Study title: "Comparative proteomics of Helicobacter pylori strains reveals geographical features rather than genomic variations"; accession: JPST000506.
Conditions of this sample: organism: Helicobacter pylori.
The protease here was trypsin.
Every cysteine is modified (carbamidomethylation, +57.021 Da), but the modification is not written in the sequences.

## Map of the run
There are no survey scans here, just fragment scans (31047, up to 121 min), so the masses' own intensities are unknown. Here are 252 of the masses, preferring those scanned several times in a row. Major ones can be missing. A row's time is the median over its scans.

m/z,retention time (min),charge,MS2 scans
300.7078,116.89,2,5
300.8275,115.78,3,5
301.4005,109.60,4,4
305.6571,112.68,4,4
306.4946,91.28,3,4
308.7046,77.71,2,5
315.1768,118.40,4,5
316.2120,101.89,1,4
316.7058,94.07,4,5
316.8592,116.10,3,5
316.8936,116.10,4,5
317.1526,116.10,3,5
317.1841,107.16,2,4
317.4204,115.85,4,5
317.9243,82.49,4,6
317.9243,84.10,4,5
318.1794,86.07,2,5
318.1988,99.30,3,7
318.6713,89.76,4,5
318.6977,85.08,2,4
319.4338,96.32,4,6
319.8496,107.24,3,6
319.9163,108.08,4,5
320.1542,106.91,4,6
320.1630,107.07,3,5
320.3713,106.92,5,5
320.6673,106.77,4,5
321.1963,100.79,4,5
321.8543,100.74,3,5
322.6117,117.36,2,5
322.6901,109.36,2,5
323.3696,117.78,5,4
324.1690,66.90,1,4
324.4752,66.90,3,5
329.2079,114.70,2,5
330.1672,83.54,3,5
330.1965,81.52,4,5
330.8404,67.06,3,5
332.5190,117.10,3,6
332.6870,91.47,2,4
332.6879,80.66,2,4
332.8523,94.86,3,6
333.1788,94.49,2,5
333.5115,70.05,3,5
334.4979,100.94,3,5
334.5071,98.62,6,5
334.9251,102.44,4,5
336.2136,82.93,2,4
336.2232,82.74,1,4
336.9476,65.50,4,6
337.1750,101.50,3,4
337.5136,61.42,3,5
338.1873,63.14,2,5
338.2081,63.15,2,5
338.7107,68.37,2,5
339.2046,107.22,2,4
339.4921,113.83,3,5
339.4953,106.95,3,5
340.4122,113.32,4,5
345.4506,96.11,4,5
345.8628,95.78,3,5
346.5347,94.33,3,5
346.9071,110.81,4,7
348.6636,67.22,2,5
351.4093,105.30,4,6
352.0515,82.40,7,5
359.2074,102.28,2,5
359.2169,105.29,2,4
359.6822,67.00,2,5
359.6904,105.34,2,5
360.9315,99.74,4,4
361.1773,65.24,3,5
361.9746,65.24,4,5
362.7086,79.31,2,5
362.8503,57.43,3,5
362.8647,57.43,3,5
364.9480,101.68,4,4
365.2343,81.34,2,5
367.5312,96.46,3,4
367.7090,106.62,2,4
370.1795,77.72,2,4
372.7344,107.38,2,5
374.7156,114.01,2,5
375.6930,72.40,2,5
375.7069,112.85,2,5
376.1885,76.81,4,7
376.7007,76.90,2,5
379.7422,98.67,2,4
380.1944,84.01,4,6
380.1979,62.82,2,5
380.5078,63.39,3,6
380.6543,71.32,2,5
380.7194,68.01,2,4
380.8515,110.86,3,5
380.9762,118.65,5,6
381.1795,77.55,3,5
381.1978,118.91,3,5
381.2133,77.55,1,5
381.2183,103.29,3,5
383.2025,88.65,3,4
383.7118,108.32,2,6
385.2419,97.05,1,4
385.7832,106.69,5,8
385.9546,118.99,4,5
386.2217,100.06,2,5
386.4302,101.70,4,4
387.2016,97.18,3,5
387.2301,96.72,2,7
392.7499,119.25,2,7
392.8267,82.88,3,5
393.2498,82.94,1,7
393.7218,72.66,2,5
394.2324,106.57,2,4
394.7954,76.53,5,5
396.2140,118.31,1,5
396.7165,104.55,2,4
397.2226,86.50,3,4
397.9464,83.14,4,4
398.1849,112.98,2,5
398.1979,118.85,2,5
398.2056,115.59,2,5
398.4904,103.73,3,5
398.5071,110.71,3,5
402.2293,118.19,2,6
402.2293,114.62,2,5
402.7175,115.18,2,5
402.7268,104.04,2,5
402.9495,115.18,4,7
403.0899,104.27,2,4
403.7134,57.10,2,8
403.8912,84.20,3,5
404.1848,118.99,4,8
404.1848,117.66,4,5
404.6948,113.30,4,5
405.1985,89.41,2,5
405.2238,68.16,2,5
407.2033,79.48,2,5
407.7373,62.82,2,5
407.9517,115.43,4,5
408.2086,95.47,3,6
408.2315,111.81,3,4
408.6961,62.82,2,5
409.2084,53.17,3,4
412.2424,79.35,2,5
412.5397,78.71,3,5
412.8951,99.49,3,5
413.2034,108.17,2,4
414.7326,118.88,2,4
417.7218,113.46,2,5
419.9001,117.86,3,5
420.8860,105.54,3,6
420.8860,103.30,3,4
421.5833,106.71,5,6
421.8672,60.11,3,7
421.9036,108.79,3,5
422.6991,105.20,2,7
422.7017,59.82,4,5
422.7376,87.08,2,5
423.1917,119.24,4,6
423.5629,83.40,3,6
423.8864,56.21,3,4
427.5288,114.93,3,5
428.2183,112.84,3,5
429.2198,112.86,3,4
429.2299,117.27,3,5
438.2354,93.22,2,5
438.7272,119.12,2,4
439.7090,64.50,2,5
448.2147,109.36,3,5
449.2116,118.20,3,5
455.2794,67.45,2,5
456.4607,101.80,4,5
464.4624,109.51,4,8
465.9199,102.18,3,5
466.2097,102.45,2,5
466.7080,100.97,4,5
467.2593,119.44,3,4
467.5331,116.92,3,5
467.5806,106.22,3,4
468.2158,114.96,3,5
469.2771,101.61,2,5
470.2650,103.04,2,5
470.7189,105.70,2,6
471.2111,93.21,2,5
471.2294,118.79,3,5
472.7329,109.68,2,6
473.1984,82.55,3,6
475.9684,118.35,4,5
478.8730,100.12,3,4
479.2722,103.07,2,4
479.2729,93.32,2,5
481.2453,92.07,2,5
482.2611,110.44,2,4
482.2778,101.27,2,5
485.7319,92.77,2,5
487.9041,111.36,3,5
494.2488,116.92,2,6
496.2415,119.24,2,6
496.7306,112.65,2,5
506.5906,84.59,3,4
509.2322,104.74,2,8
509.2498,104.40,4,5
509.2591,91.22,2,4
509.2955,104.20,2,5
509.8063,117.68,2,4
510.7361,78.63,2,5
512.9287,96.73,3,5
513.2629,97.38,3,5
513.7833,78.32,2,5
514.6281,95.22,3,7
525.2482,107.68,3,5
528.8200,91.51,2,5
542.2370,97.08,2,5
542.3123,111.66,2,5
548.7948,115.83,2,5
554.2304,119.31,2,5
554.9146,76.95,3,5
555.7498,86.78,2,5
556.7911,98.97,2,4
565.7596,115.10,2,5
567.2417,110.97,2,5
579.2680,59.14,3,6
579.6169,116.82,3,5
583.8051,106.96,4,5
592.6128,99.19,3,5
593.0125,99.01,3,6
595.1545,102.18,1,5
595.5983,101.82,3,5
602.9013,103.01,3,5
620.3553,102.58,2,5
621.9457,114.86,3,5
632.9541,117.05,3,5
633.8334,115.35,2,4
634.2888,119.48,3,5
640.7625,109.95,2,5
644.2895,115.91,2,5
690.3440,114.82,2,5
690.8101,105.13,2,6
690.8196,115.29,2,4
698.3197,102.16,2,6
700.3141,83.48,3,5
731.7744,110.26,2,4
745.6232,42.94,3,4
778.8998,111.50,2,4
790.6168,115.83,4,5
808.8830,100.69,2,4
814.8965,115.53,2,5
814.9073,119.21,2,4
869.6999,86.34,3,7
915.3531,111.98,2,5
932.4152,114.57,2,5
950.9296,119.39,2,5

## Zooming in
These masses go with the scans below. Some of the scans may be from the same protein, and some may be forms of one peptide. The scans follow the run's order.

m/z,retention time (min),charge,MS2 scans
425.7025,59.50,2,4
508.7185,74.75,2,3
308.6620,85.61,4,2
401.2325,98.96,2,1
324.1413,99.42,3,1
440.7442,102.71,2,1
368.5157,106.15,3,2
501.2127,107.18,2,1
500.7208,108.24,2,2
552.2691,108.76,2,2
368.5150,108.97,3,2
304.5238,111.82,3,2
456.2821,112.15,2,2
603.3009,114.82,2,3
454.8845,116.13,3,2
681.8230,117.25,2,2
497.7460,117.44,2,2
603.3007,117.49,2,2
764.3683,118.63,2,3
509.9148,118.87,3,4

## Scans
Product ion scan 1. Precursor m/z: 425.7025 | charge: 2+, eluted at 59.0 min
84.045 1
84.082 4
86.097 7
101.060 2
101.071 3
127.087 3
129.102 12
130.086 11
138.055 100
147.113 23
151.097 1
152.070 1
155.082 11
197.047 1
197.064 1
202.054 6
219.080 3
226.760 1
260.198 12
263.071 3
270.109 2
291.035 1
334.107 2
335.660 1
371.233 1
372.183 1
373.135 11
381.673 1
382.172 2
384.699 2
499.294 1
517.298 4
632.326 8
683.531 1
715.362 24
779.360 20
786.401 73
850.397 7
Proposed peptide: AM(ox)DEQIK
Certainty: tentative
Could also be: AM(ox)DEQLK (tentative)
From: Flagellin A (flaA, P0A0S1) (or a close relative)
Peak annotations for the first candidate:
  147.11 y1
  260.20 y2
  517.30 y4
  632.33 y5
  779.36 y6
  219.08 b2
  334.11 b3
  129.10 y1-H2O
  130.09 y1-NH3
  371.23 y3-NH3
  715.36 y6-CH4SO
  381.67 y6-NH3 2+
  155.08 b2-CH4SO
  270.11 b3-CH4SO
  850.40 precursor
  373.14 int DEQ
  84.05 E-H2O immonium
  84.08 K-NH3 immonium
  86.10 L/I immonium
  101.07 Q immonium

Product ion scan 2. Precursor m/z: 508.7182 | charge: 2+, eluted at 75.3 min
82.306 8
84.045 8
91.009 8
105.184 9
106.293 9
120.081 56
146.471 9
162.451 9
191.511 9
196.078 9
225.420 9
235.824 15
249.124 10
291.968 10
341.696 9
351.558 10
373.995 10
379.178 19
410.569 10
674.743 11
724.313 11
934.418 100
Proposed peptide: QTFNM(ox)GM(ox)R
Certainty: tentative
From: TonB-dependent receptor family protein (F7218_04630, A0A7K1P0Z6), if the peptide is right
Peak annotations:
  379.18 y3
  84.05 Q-NH3 immonium
  120.08 F immonium

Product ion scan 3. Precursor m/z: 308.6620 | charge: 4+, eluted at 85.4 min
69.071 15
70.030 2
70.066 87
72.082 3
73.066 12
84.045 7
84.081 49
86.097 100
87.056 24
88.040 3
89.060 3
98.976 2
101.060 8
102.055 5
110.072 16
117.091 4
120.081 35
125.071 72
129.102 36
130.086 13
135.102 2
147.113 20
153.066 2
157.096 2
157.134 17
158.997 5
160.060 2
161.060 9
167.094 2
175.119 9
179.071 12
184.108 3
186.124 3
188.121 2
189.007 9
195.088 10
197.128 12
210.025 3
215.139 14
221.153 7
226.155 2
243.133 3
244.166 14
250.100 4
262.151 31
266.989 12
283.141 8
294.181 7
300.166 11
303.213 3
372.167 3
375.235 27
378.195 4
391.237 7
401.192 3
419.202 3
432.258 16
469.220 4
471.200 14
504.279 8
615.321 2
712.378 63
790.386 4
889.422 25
Proposed peptide: KGNIGHM(ox)PSFK
Certainty: good
From: Cytochrome c oxidase subunit III (BB451_02585, A0AB73QH60)
Peak annotations:
  147.11 y1
  294.18 y2
  186.12 b2
  300.17 b3
  129.10 y1-H2O
  130.09 y1-NH3
  401.19 y7-H2O 2+
  283.14 b3-NH3
  70.07 P immonium
  84.08 K-NH3 immonium
  86.10 L/I immonium
  87.06 N immonium
  110.07 H immonium
  120.08 F immonium

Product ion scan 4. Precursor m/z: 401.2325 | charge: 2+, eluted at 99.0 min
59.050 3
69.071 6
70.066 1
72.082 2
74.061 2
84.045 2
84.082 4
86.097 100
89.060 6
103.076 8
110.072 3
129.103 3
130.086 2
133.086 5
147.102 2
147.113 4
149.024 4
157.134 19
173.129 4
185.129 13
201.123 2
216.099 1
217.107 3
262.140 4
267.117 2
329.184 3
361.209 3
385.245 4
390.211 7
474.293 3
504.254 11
Proposed peptide: IAINGTGR
Certainty: good
From: Type I glyceraldehyde-3-phosphate dehydrogenase (BB451_04040, A0AB73QEW8)
Peak annotations:
  390.21 y4
  504.25 y5
  185.13 b2
  157.13 a2
  216.10 int GTG
  74.06 T immonium
  86.10 L/I immonium

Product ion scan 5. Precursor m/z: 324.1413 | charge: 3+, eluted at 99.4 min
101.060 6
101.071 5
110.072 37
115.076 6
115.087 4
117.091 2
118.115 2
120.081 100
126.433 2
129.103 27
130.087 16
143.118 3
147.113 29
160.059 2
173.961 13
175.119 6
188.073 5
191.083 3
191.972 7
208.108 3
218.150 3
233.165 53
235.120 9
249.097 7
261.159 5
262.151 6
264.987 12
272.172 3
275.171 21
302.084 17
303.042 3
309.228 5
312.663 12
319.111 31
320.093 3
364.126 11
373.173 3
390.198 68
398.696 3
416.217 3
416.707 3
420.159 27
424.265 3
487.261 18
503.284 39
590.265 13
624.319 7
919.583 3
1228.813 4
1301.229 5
Proposed peptide: no reliable match

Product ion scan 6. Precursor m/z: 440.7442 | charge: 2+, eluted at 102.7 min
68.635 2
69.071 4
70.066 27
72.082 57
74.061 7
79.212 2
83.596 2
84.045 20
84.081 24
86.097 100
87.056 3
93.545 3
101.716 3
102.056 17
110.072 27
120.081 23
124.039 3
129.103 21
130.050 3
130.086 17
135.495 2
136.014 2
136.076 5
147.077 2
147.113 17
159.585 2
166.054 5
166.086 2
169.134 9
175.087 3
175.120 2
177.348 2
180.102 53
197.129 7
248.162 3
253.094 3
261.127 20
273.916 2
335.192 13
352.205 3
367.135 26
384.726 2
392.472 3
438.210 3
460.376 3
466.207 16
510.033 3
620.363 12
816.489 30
Proposed peptide: IM(ox)ATLSTK
Certainty: firm
From: DNA gyrase subunit A (gyrA, P48370)
Peak annotations:
  147.11 y1
  248.16 y2
  335.19 y3
  620.36 y6
  261.13 b2
  129.10 y1-H2O
  130.09 y1-NH3
  197.13 b2-CH4SO
  74.06 T immonium
  84.08 K-NH3 immonium
  86.10 L/I immonium

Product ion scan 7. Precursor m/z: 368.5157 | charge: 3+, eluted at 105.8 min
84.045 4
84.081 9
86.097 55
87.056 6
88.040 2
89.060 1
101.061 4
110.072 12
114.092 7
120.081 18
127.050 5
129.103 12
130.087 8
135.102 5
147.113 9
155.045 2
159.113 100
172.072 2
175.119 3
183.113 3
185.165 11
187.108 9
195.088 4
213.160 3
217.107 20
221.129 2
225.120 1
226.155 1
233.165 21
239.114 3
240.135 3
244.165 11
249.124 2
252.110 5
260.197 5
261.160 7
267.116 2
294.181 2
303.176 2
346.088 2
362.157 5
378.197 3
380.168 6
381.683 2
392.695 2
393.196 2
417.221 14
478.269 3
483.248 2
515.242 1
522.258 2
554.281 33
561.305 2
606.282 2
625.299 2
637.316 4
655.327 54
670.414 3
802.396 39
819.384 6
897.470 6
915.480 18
Against scan 3, this peptide measures about 128.09 Da lighter. The peaks in common include scan 3's y1 and y2. Moved by the same mass: that scan's b3 to 172.07 (b2 here).
Proposed peptide: GNIGHM(ox)PSFK
Certainty: firm
From: Cytochrome c oxidase subunit III (BB451_02585, A0AB73QH60)
Peak annotations:
  147.11 y1
  294.18 y2
  478.27 y4
  625.30 y5
  381.68 y6 2+
  819.38 y7
  172.07 b2
  129.10 y1-H2O
  130.09 y1-NH3
  561.31 y5-CH4SO
  515.24 y9-NH3 2+
  155.05 b2-NH3
  84.08 K-NH3 immonium
  86.10 L/I immonium
  87.06 N immonium
  110.07 H immonium
  120.08 F immonium
Likely also present: SVIFTHNQR (3+, m/z 367.87): y1 175.12, b2 187.11, y2 303.18, y3 417.22, y4 554.28, y5 655.33, y6 802.40, y7 915.48

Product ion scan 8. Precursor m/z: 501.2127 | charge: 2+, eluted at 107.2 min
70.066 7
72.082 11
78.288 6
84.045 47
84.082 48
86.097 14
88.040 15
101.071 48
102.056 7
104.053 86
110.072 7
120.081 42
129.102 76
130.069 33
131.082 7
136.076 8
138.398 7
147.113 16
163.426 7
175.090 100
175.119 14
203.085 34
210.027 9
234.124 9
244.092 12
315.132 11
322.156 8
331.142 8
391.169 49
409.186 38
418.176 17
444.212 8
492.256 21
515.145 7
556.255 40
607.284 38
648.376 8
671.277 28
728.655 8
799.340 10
Proposed peptide: MAQDFSM(ox)R
Certainty: firm
From: DNA gyrase subunit A (gyrA, P48370)
Peak annotations:
  175.12 y1
  322.16 y2
  409.19 y3
  556.26 y4
  671.28 y5
  799.34 y6
  203.09 b2
  331.14 b3
  492.26 y4-CH4SO
  607.28 y5-CH4SO
  175.09 a2
  244.09 int QD
  315.13 int AQD
  84.05 Q-NH3 immonium
  88.04 D immonium
  101.07 Q immonium
  104.05 M immonium
  120.08 F immonium

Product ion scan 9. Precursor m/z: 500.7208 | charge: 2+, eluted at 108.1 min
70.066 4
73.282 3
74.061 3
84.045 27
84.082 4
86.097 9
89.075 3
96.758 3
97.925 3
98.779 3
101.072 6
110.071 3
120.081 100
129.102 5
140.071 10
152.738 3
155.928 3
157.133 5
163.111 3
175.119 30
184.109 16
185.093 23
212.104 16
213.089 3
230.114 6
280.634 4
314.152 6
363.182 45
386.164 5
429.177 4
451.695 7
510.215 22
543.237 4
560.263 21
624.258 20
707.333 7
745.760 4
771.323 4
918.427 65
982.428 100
Proposed peptide: QTFNM(ox)GMR
Certainty: good
From: TonB-dependent receptor family protein (F7218_04630, A0A7K1P0Z6)
Peak annotations:
  175.12 y1
  363.18 y3
  510.22 y4
  624.26 y5
  771.32 y6
  386.16 y6 2+
  230.11 b2
  560.26 y5-CH4SO
  707.33 y6-CH4SO
  212.10 b2-H2O
  213.09 b2-NH3
  101.07 a1
  74.06 T immonium
  84.05 Q-NH3 immonium
  120.08 F immonium

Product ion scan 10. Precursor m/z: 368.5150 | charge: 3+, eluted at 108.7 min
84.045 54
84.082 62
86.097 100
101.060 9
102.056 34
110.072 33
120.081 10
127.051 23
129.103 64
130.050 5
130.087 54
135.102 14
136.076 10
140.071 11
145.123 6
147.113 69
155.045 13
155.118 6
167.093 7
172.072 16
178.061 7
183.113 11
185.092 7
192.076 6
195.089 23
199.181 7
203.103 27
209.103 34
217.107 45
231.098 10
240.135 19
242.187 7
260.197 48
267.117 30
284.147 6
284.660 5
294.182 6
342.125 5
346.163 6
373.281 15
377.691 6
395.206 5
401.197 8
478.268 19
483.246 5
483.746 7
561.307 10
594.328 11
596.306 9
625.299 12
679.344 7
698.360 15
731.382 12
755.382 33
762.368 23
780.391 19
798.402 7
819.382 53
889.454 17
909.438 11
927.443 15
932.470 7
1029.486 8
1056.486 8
Same precursor as scan 7, but 3 min later. The peaks in common include that scan's b2, y1, y2, y4, y5 and y7.
Proposed peptide: GNIGHM(ox)PSFK
Certainty: firm
From: Cytochrome c oxidase subunit III (BB451_02585, A0AB73QH60)
Peak annotations:
  147.11 y1
  294.18 y2
  478.27 y4
  625.30 y5
  762.37 y6
  819.38 y7
  932.47 y8
  172.07 b2
  129.10 y1-H2O
  130.09 y1-NH3
  561.31 y5-CH4SO
  698.36 y6-CH4SO
  755.38 y7-CH4SO
  401.20 y7-H2O 2+
  1029.49 y9-NH3
  155.05 b2-NH3
  342.13 int GHM(ox)
  84.08 K-NH3 immonium
  86.10 L/I immonium
  110.07 H immonium
  120.08 F immonium

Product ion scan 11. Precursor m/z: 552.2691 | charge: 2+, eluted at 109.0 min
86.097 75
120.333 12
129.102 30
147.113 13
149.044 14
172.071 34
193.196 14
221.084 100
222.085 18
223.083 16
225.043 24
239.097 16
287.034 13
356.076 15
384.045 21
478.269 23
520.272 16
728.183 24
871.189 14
The same neutral mass as scan 10, at another charge and at about the same time. Recurring here: that scan's b2, y1 and y4.
Proposed peptide: GNIGHM(ox)PSFK
Certainty: good
From: Cytochrome c oxidase subunit III (BB451_02585, A0AB73QH60)
Peak annotations:
  147.11 y1
  478.27 y4
  172.07 b2
  129.10 y1-H2O
  520.27 precursor-CH4SO 2+
  86.10 L/I immonium

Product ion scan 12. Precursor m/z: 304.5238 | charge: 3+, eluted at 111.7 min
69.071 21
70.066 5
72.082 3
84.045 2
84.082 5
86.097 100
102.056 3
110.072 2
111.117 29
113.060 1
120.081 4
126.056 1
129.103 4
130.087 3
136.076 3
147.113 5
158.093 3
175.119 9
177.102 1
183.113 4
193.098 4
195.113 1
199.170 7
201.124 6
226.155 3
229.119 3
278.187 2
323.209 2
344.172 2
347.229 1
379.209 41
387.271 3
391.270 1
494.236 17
Proposed peptide: KPPLESLK
Certainty: good
From: Phosphoglucosamine mutase (glmM, P25177)
Peak annotations:
  147.11 y1
  347.23 y3
  226.16 b2
  323.21 b3
  129.10 y1-H2O
  130.09 y1-NH3
  70.07 P immonium
  84.05 E-H2O immonium
  84.08 K-NH3 immonium
  86.10 L/I immonium
  102.06 E immonium

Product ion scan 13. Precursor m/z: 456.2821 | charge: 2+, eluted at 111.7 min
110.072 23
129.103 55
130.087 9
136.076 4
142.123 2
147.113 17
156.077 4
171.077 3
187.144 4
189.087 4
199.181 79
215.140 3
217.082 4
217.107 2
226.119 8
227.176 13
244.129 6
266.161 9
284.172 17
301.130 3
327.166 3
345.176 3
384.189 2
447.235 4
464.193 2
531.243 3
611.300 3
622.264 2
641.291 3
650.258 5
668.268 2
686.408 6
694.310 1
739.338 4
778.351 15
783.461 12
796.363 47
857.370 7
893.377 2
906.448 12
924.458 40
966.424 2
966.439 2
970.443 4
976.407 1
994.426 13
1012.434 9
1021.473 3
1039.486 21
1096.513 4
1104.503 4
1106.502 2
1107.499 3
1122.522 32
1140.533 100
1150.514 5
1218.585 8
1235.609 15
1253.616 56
Proposed peptide: KPPLESLK
Certainty: good
From: Phosphoglucosamine mutase (glmM, P25177)
Peak annotations:
  147.11 y1
  686.41 y6
  783.46 y7
  129.10 y1-H2O
  130.09 y1-NH3

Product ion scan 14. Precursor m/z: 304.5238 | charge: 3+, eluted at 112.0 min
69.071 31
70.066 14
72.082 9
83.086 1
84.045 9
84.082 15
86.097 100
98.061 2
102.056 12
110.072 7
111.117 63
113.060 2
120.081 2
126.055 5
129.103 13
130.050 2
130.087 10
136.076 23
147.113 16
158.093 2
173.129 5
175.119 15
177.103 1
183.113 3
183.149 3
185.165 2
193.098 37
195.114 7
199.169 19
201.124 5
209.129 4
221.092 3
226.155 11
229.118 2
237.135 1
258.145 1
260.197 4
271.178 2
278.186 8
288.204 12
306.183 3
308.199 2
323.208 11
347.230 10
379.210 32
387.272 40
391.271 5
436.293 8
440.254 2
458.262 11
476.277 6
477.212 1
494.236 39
Same precursor as scan 12 and at about the same time. Recurring here: that scan's b2, b3, y1 and y3.
Proposed peptide: KPPLESLK
Certainty: firm
From: Phosphoglucosamine mutase (glmM, P25177)
Peak annotations:
  147.11 y1
  260.20 y2
  347.23 y3
  476.28 y4
  226.16 b2
  323.21 b3
  436.29 b4
  129.10 y1-H2O
  130.09 y1-NH3
  458.26 y4-H2O
  209.13 b2-NH3
  306.18 b3-NH3
  308.20 int PPL
  70.07 P immonium
  84.05 E-H2O immonium
  84.08 K-NH3 immonium
  86.10 L/I immonium
  102.06 E immonium

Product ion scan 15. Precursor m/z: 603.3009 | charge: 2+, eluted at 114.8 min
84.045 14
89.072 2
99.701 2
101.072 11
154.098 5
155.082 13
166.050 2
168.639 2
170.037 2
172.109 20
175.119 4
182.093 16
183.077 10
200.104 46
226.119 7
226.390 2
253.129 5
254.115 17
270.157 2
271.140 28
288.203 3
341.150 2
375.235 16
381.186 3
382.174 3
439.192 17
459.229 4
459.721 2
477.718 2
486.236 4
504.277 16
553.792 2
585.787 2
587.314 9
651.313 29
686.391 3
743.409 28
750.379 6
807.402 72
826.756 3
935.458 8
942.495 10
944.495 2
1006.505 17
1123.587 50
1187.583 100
Proposed peptide: QAAQGVM(ox)ESLR
Certainty: firm
From: D-3-phosphoglycerate dehydrogenase (HK440_05880, A0A293TZX6)
Peak annotations:
  175.12 y1
  288.20 y2
  375.24 y3
  504.28 y4
  651.31 y5
  750.38 y6
  807.40 y7
  935.46 y8
  1006.51 y9
  200.10 b2
  271.14 b3
  587.31 y5-CH4SO
  743.41 y7-CH4SO
  459.23 y8-H2O 2+
  459.72 y8-NH3 2+
  942.50 y9-CH4SO
  182.09 b2-H2O
  183.08 b2-NH3
  253.13 b3-H2O
  254.12 b3-NH3
  381.19 b4-H2O
  382.17 b4-NH3
  439.19 b5-NH3
  101.07 a1
  172.11 a2
  84.05 E-H2O immonium

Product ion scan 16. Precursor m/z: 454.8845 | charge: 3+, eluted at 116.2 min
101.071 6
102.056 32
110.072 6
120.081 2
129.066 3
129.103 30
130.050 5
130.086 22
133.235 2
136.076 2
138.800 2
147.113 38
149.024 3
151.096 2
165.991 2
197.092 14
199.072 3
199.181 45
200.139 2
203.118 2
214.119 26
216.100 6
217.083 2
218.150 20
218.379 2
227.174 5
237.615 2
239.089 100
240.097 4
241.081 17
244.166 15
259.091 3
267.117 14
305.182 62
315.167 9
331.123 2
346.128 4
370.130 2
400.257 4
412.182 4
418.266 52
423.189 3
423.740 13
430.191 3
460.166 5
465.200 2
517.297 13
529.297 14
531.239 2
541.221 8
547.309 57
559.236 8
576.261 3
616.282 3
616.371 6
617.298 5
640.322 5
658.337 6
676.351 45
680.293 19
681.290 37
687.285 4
Proposed peptide: VNTDEQEELSAK
Certainty: firm
From: Thioredoxin (trxA, P66928)
Peak annotations:
  147.11 y1
  218.15 y2
  305.18 y3
  418.27 y4
  547.31 y5
  676.35 y6
  214.12 b2
  315.17 b3
  430.19 b4
  559.24 b5
  129.10 y1-H2O
  130.09 y1-NH3
  200.14 y2-H2O
  400.26 y4-H2O
  529.30 y5-H2O
  658.34 y6-H2O
  197.09 b2-NH3
  412.18 b4-H2O
  541.22 b5-H2O
  531.24 a5
  199.07 int TD-H2O
  216.10 int NT
  217.08 int TD
  241.08 int EE-H2O
  259.09 int EE
  331.12 int NTD
  460.17 int NTDE
  101.07 Q immonium
  102.06 E immonium

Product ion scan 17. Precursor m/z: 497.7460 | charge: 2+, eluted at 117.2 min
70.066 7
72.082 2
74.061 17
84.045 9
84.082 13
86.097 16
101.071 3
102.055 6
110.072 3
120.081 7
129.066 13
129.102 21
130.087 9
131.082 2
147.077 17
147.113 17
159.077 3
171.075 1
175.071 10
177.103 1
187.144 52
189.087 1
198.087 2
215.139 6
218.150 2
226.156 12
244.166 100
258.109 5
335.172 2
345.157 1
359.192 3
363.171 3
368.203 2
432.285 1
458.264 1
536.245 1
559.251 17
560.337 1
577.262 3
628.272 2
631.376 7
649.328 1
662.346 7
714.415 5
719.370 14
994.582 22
Proposed peptide: SSTGGFVDPK
Certainty: firm
From: TonB-dependent receptor family protein (F7218_04630, A0A7K1P0Z6)
Peak annotations:
  147.11 y1
  244.17 y2
  359.19 y3
  458.26 y4
  662.35 y6
  719.37 y7
  175.07 b2
  129.10 y1-H2O
  130.09 y1-NH3
  226.16 y2-H2O
  258.11 b3-H2O
  147.08 a2
  131.08 int TG-CO
  159.08 int TG
  171.08 int ST-H2O
  189.09 int ST
  70.07 P immonium
  72.08 V immonium
  74.06 T immonium
  84.08 K-NH3 immonium
  120.08 F immonium

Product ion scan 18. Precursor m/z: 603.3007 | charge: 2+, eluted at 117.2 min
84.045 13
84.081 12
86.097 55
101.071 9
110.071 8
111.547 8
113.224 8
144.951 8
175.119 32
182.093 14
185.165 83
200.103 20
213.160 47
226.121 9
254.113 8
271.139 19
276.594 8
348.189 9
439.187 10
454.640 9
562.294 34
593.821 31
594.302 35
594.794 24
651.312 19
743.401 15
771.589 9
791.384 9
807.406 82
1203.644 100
The same precursor as scan 15, but 2 min later. The peaks in common include scan 15's b2, b3, y1, y5 and y7.
Proposed peptide: QAAQGVM(ox)ESLR
Certainty: firm
From: D-3-phosphoglycerate dehydrogenase (HK440_05880, A0A293TZX6)
Peak annotations:
  175.12 y1
  651.31 y5
  807.41 y7
  200.10 b2
  271.14 b3
  743.40 y7-CH4SO
  182.09 b2-H2O
  254.11 b3-NH3
  439.19 b5-NH3
  101.07 a1
  594.30 precursor-H2O 2+
  594.79 precursor-NH3 2+
  84.05 E-H2O immonium
  86.10 L/I immonium

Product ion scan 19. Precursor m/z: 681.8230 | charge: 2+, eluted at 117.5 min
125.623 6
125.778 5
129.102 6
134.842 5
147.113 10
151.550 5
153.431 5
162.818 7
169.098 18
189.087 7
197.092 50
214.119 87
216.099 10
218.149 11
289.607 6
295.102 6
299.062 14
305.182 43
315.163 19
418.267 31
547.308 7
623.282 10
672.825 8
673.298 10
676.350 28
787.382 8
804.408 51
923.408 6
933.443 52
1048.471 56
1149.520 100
Same neutral mass as scan 16, in a different charge state. Shared peaks include scan 16's b2, b3, y1, y2, y3, y4, y5 and y6.
Proposed peptide: VNTDEQEELSAK
Certainty: firm
From: Thioredoxin (trxA, P66928)
Peak annotations:
  147.11 y1
  218.15 y2
  305.18 y3
  418.27 y4
  547.31 y5
  676.35 y6
  804.41 y7
  933.44 y8
  1048.47 y9
  1149.52 y10
  214.12 b2
  315.16 b3
  129.10 y1-H2O
  787.38 y7-NH3
  623.28 y11-H2O 2+
  197.09 b2-NH3
  672.83 precursor-H2O 2+
  673.30 precursor-NH3 2+
  216.10 int NT

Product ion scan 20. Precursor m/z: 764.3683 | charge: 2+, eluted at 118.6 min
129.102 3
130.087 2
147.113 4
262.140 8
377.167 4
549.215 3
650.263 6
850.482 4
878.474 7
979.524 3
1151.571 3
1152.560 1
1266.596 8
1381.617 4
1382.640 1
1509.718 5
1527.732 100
Proposed peptide: RVSSATYITGDDDK
Certainty: good
From: a variant or close relative of Protein phosphatase CheZ (cheZ, O24976)
Peak annotations:
  147.11 y1
  262.14 y2
  377.17 y3
  549.22 y5
  650.26 y6
  878.47 b8
  979.52 b9
  1151.57 b11
  1266.60 b12
  1381.62 b13
  129.10 y1-H2O
  130.09 y1-NH3
  850.48 a8
  1527.73 precursor

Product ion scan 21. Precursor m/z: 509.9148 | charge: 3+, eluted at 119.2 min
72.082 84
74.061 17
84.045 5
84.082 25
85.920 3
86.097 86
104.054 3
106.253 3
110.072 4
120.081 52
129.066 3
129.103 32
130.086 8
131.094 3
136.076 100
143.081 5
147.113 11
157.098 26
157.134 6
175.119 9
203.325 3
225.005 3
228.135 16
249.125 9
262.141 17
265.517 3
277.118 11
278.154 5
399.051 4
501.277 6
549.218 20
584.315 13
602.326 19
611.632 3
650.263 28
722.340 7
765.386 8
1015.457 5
The same neutral mass as scan 20, at another charge. The peaks in common include scan 20's y1, y2, y5 and y6.
Proposed peptide: RVSSATYITGDDDK
Certainty: firm
From: a variant or close relative of Protein phosphatase CheZ (cheZ, O24976)
Peak annotations:
  147.11 y1
  74.06 y1 2+
  262.14 y2
  549.22 y5
  650.26 y6
  501.28 b5
  602.33 b6
  765.39 b7
  129.10 y1-H2O
  130.09 y1-NH3
  584.32 b6-H2O
  72.08 V immonium
  84.08 K-NH3 immonium
  86.10 L/I immonium
  136.08 Y immonium

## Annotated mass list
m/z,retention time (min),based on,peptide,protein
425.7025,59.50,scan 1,AM(ox)DEQIK (I or L uncertain),flaA (or a close relative)
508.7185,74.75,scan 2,QTFNM(ox)GM(ox)R (uncertain),"TonB-dependent receptor family protein (A0A7K1P0Z6), if the peptide is right"
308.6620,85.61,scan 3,KGNIGHM(ox)PSFK,Cytochrome c oxidase subunit III (A0AB73QH60)
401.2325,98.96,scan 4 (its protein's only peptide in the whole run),IAINGTGR,Type I glyceraldehyde-3-phosphate dehydrogenase (A0AB73QEW8) (rests on one peptide)
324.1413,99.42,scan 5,no label,-
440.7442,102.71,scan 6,IM(ox)ATLSTK,gyrA
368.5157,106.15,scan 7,GNIGHM(ox)PSFK,Cytochrome c oxidase subunit III (A0AB73QH60)
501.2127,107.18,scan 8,MAQDFSM(ox)R,gyrA
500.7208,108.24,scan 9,QTFNM(ox)GMR,TonB-dependent receptor family protein (A0A7K1P0Z6)
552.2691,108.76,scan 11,GNIGHM(ox)PSFK,Cytochrome c oxidase subunit III (A0AB73QH60)
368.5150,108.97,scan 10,GNIGHM(ox)PSFK,Cytochrome c oxidase subunit III (A0AB73QH60)
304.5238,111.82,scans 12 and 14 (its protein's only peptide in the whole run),KPPLESLK,glmM (rests on one peptide)
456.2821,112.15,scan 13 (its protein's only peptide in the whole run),KPPLESLK,glmM (rests on one peptide)
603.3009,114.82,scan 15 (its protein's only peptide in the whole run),QAAQGVM(ox)ESLR,D-3-phosphoglycerate dehydrogenase (A0A293TZX6) (rests on one peptide)
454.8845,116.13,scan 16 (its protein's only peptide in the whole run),VNTDEQEELSAK,trxA (rests on one peptide)
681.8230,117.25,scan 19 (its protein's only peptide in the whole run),VNTDEQEELSAK,trxA (rests on one peptide)
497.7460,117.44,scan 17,SSTGGFVDPK,TonB-dependent receptor family protein (A0A7K1P0Z6)
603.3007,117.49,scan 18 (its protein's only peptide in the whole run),QAAQGVM(ox)ESLR,D-3-phosphoglycerate dehydrogenase (A0A293TZX6) (rests on one peptide)
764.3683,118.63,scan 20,RVSSATYITGDDDK,a variant or close relative of cheZ
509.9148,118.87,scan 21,RVSSATYITGDDDK,a variant or close relative of cheZ

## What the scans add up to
- Scans 3, 7, 10 and 11: 2 peptides of Cytochrome c oxidase subunit III (BB451_02585, A0AB73QH60). These scans cover residues 258-268 of its 292 residues.
- Scans 6 and 8: 2 peptides of DNA gyrase subunit A (gyrA, P48370). These scans cover residues 96-103 and 599-606 of its 827 residues.
- Scans 9 and 17: 2 peptides of TonB-dependent receptor family protein (F7218_04630, A0A7K1P0Z6). These scans cover residues 199-208 and 427-434 of its 790 residues. Scan 2 may belong here too.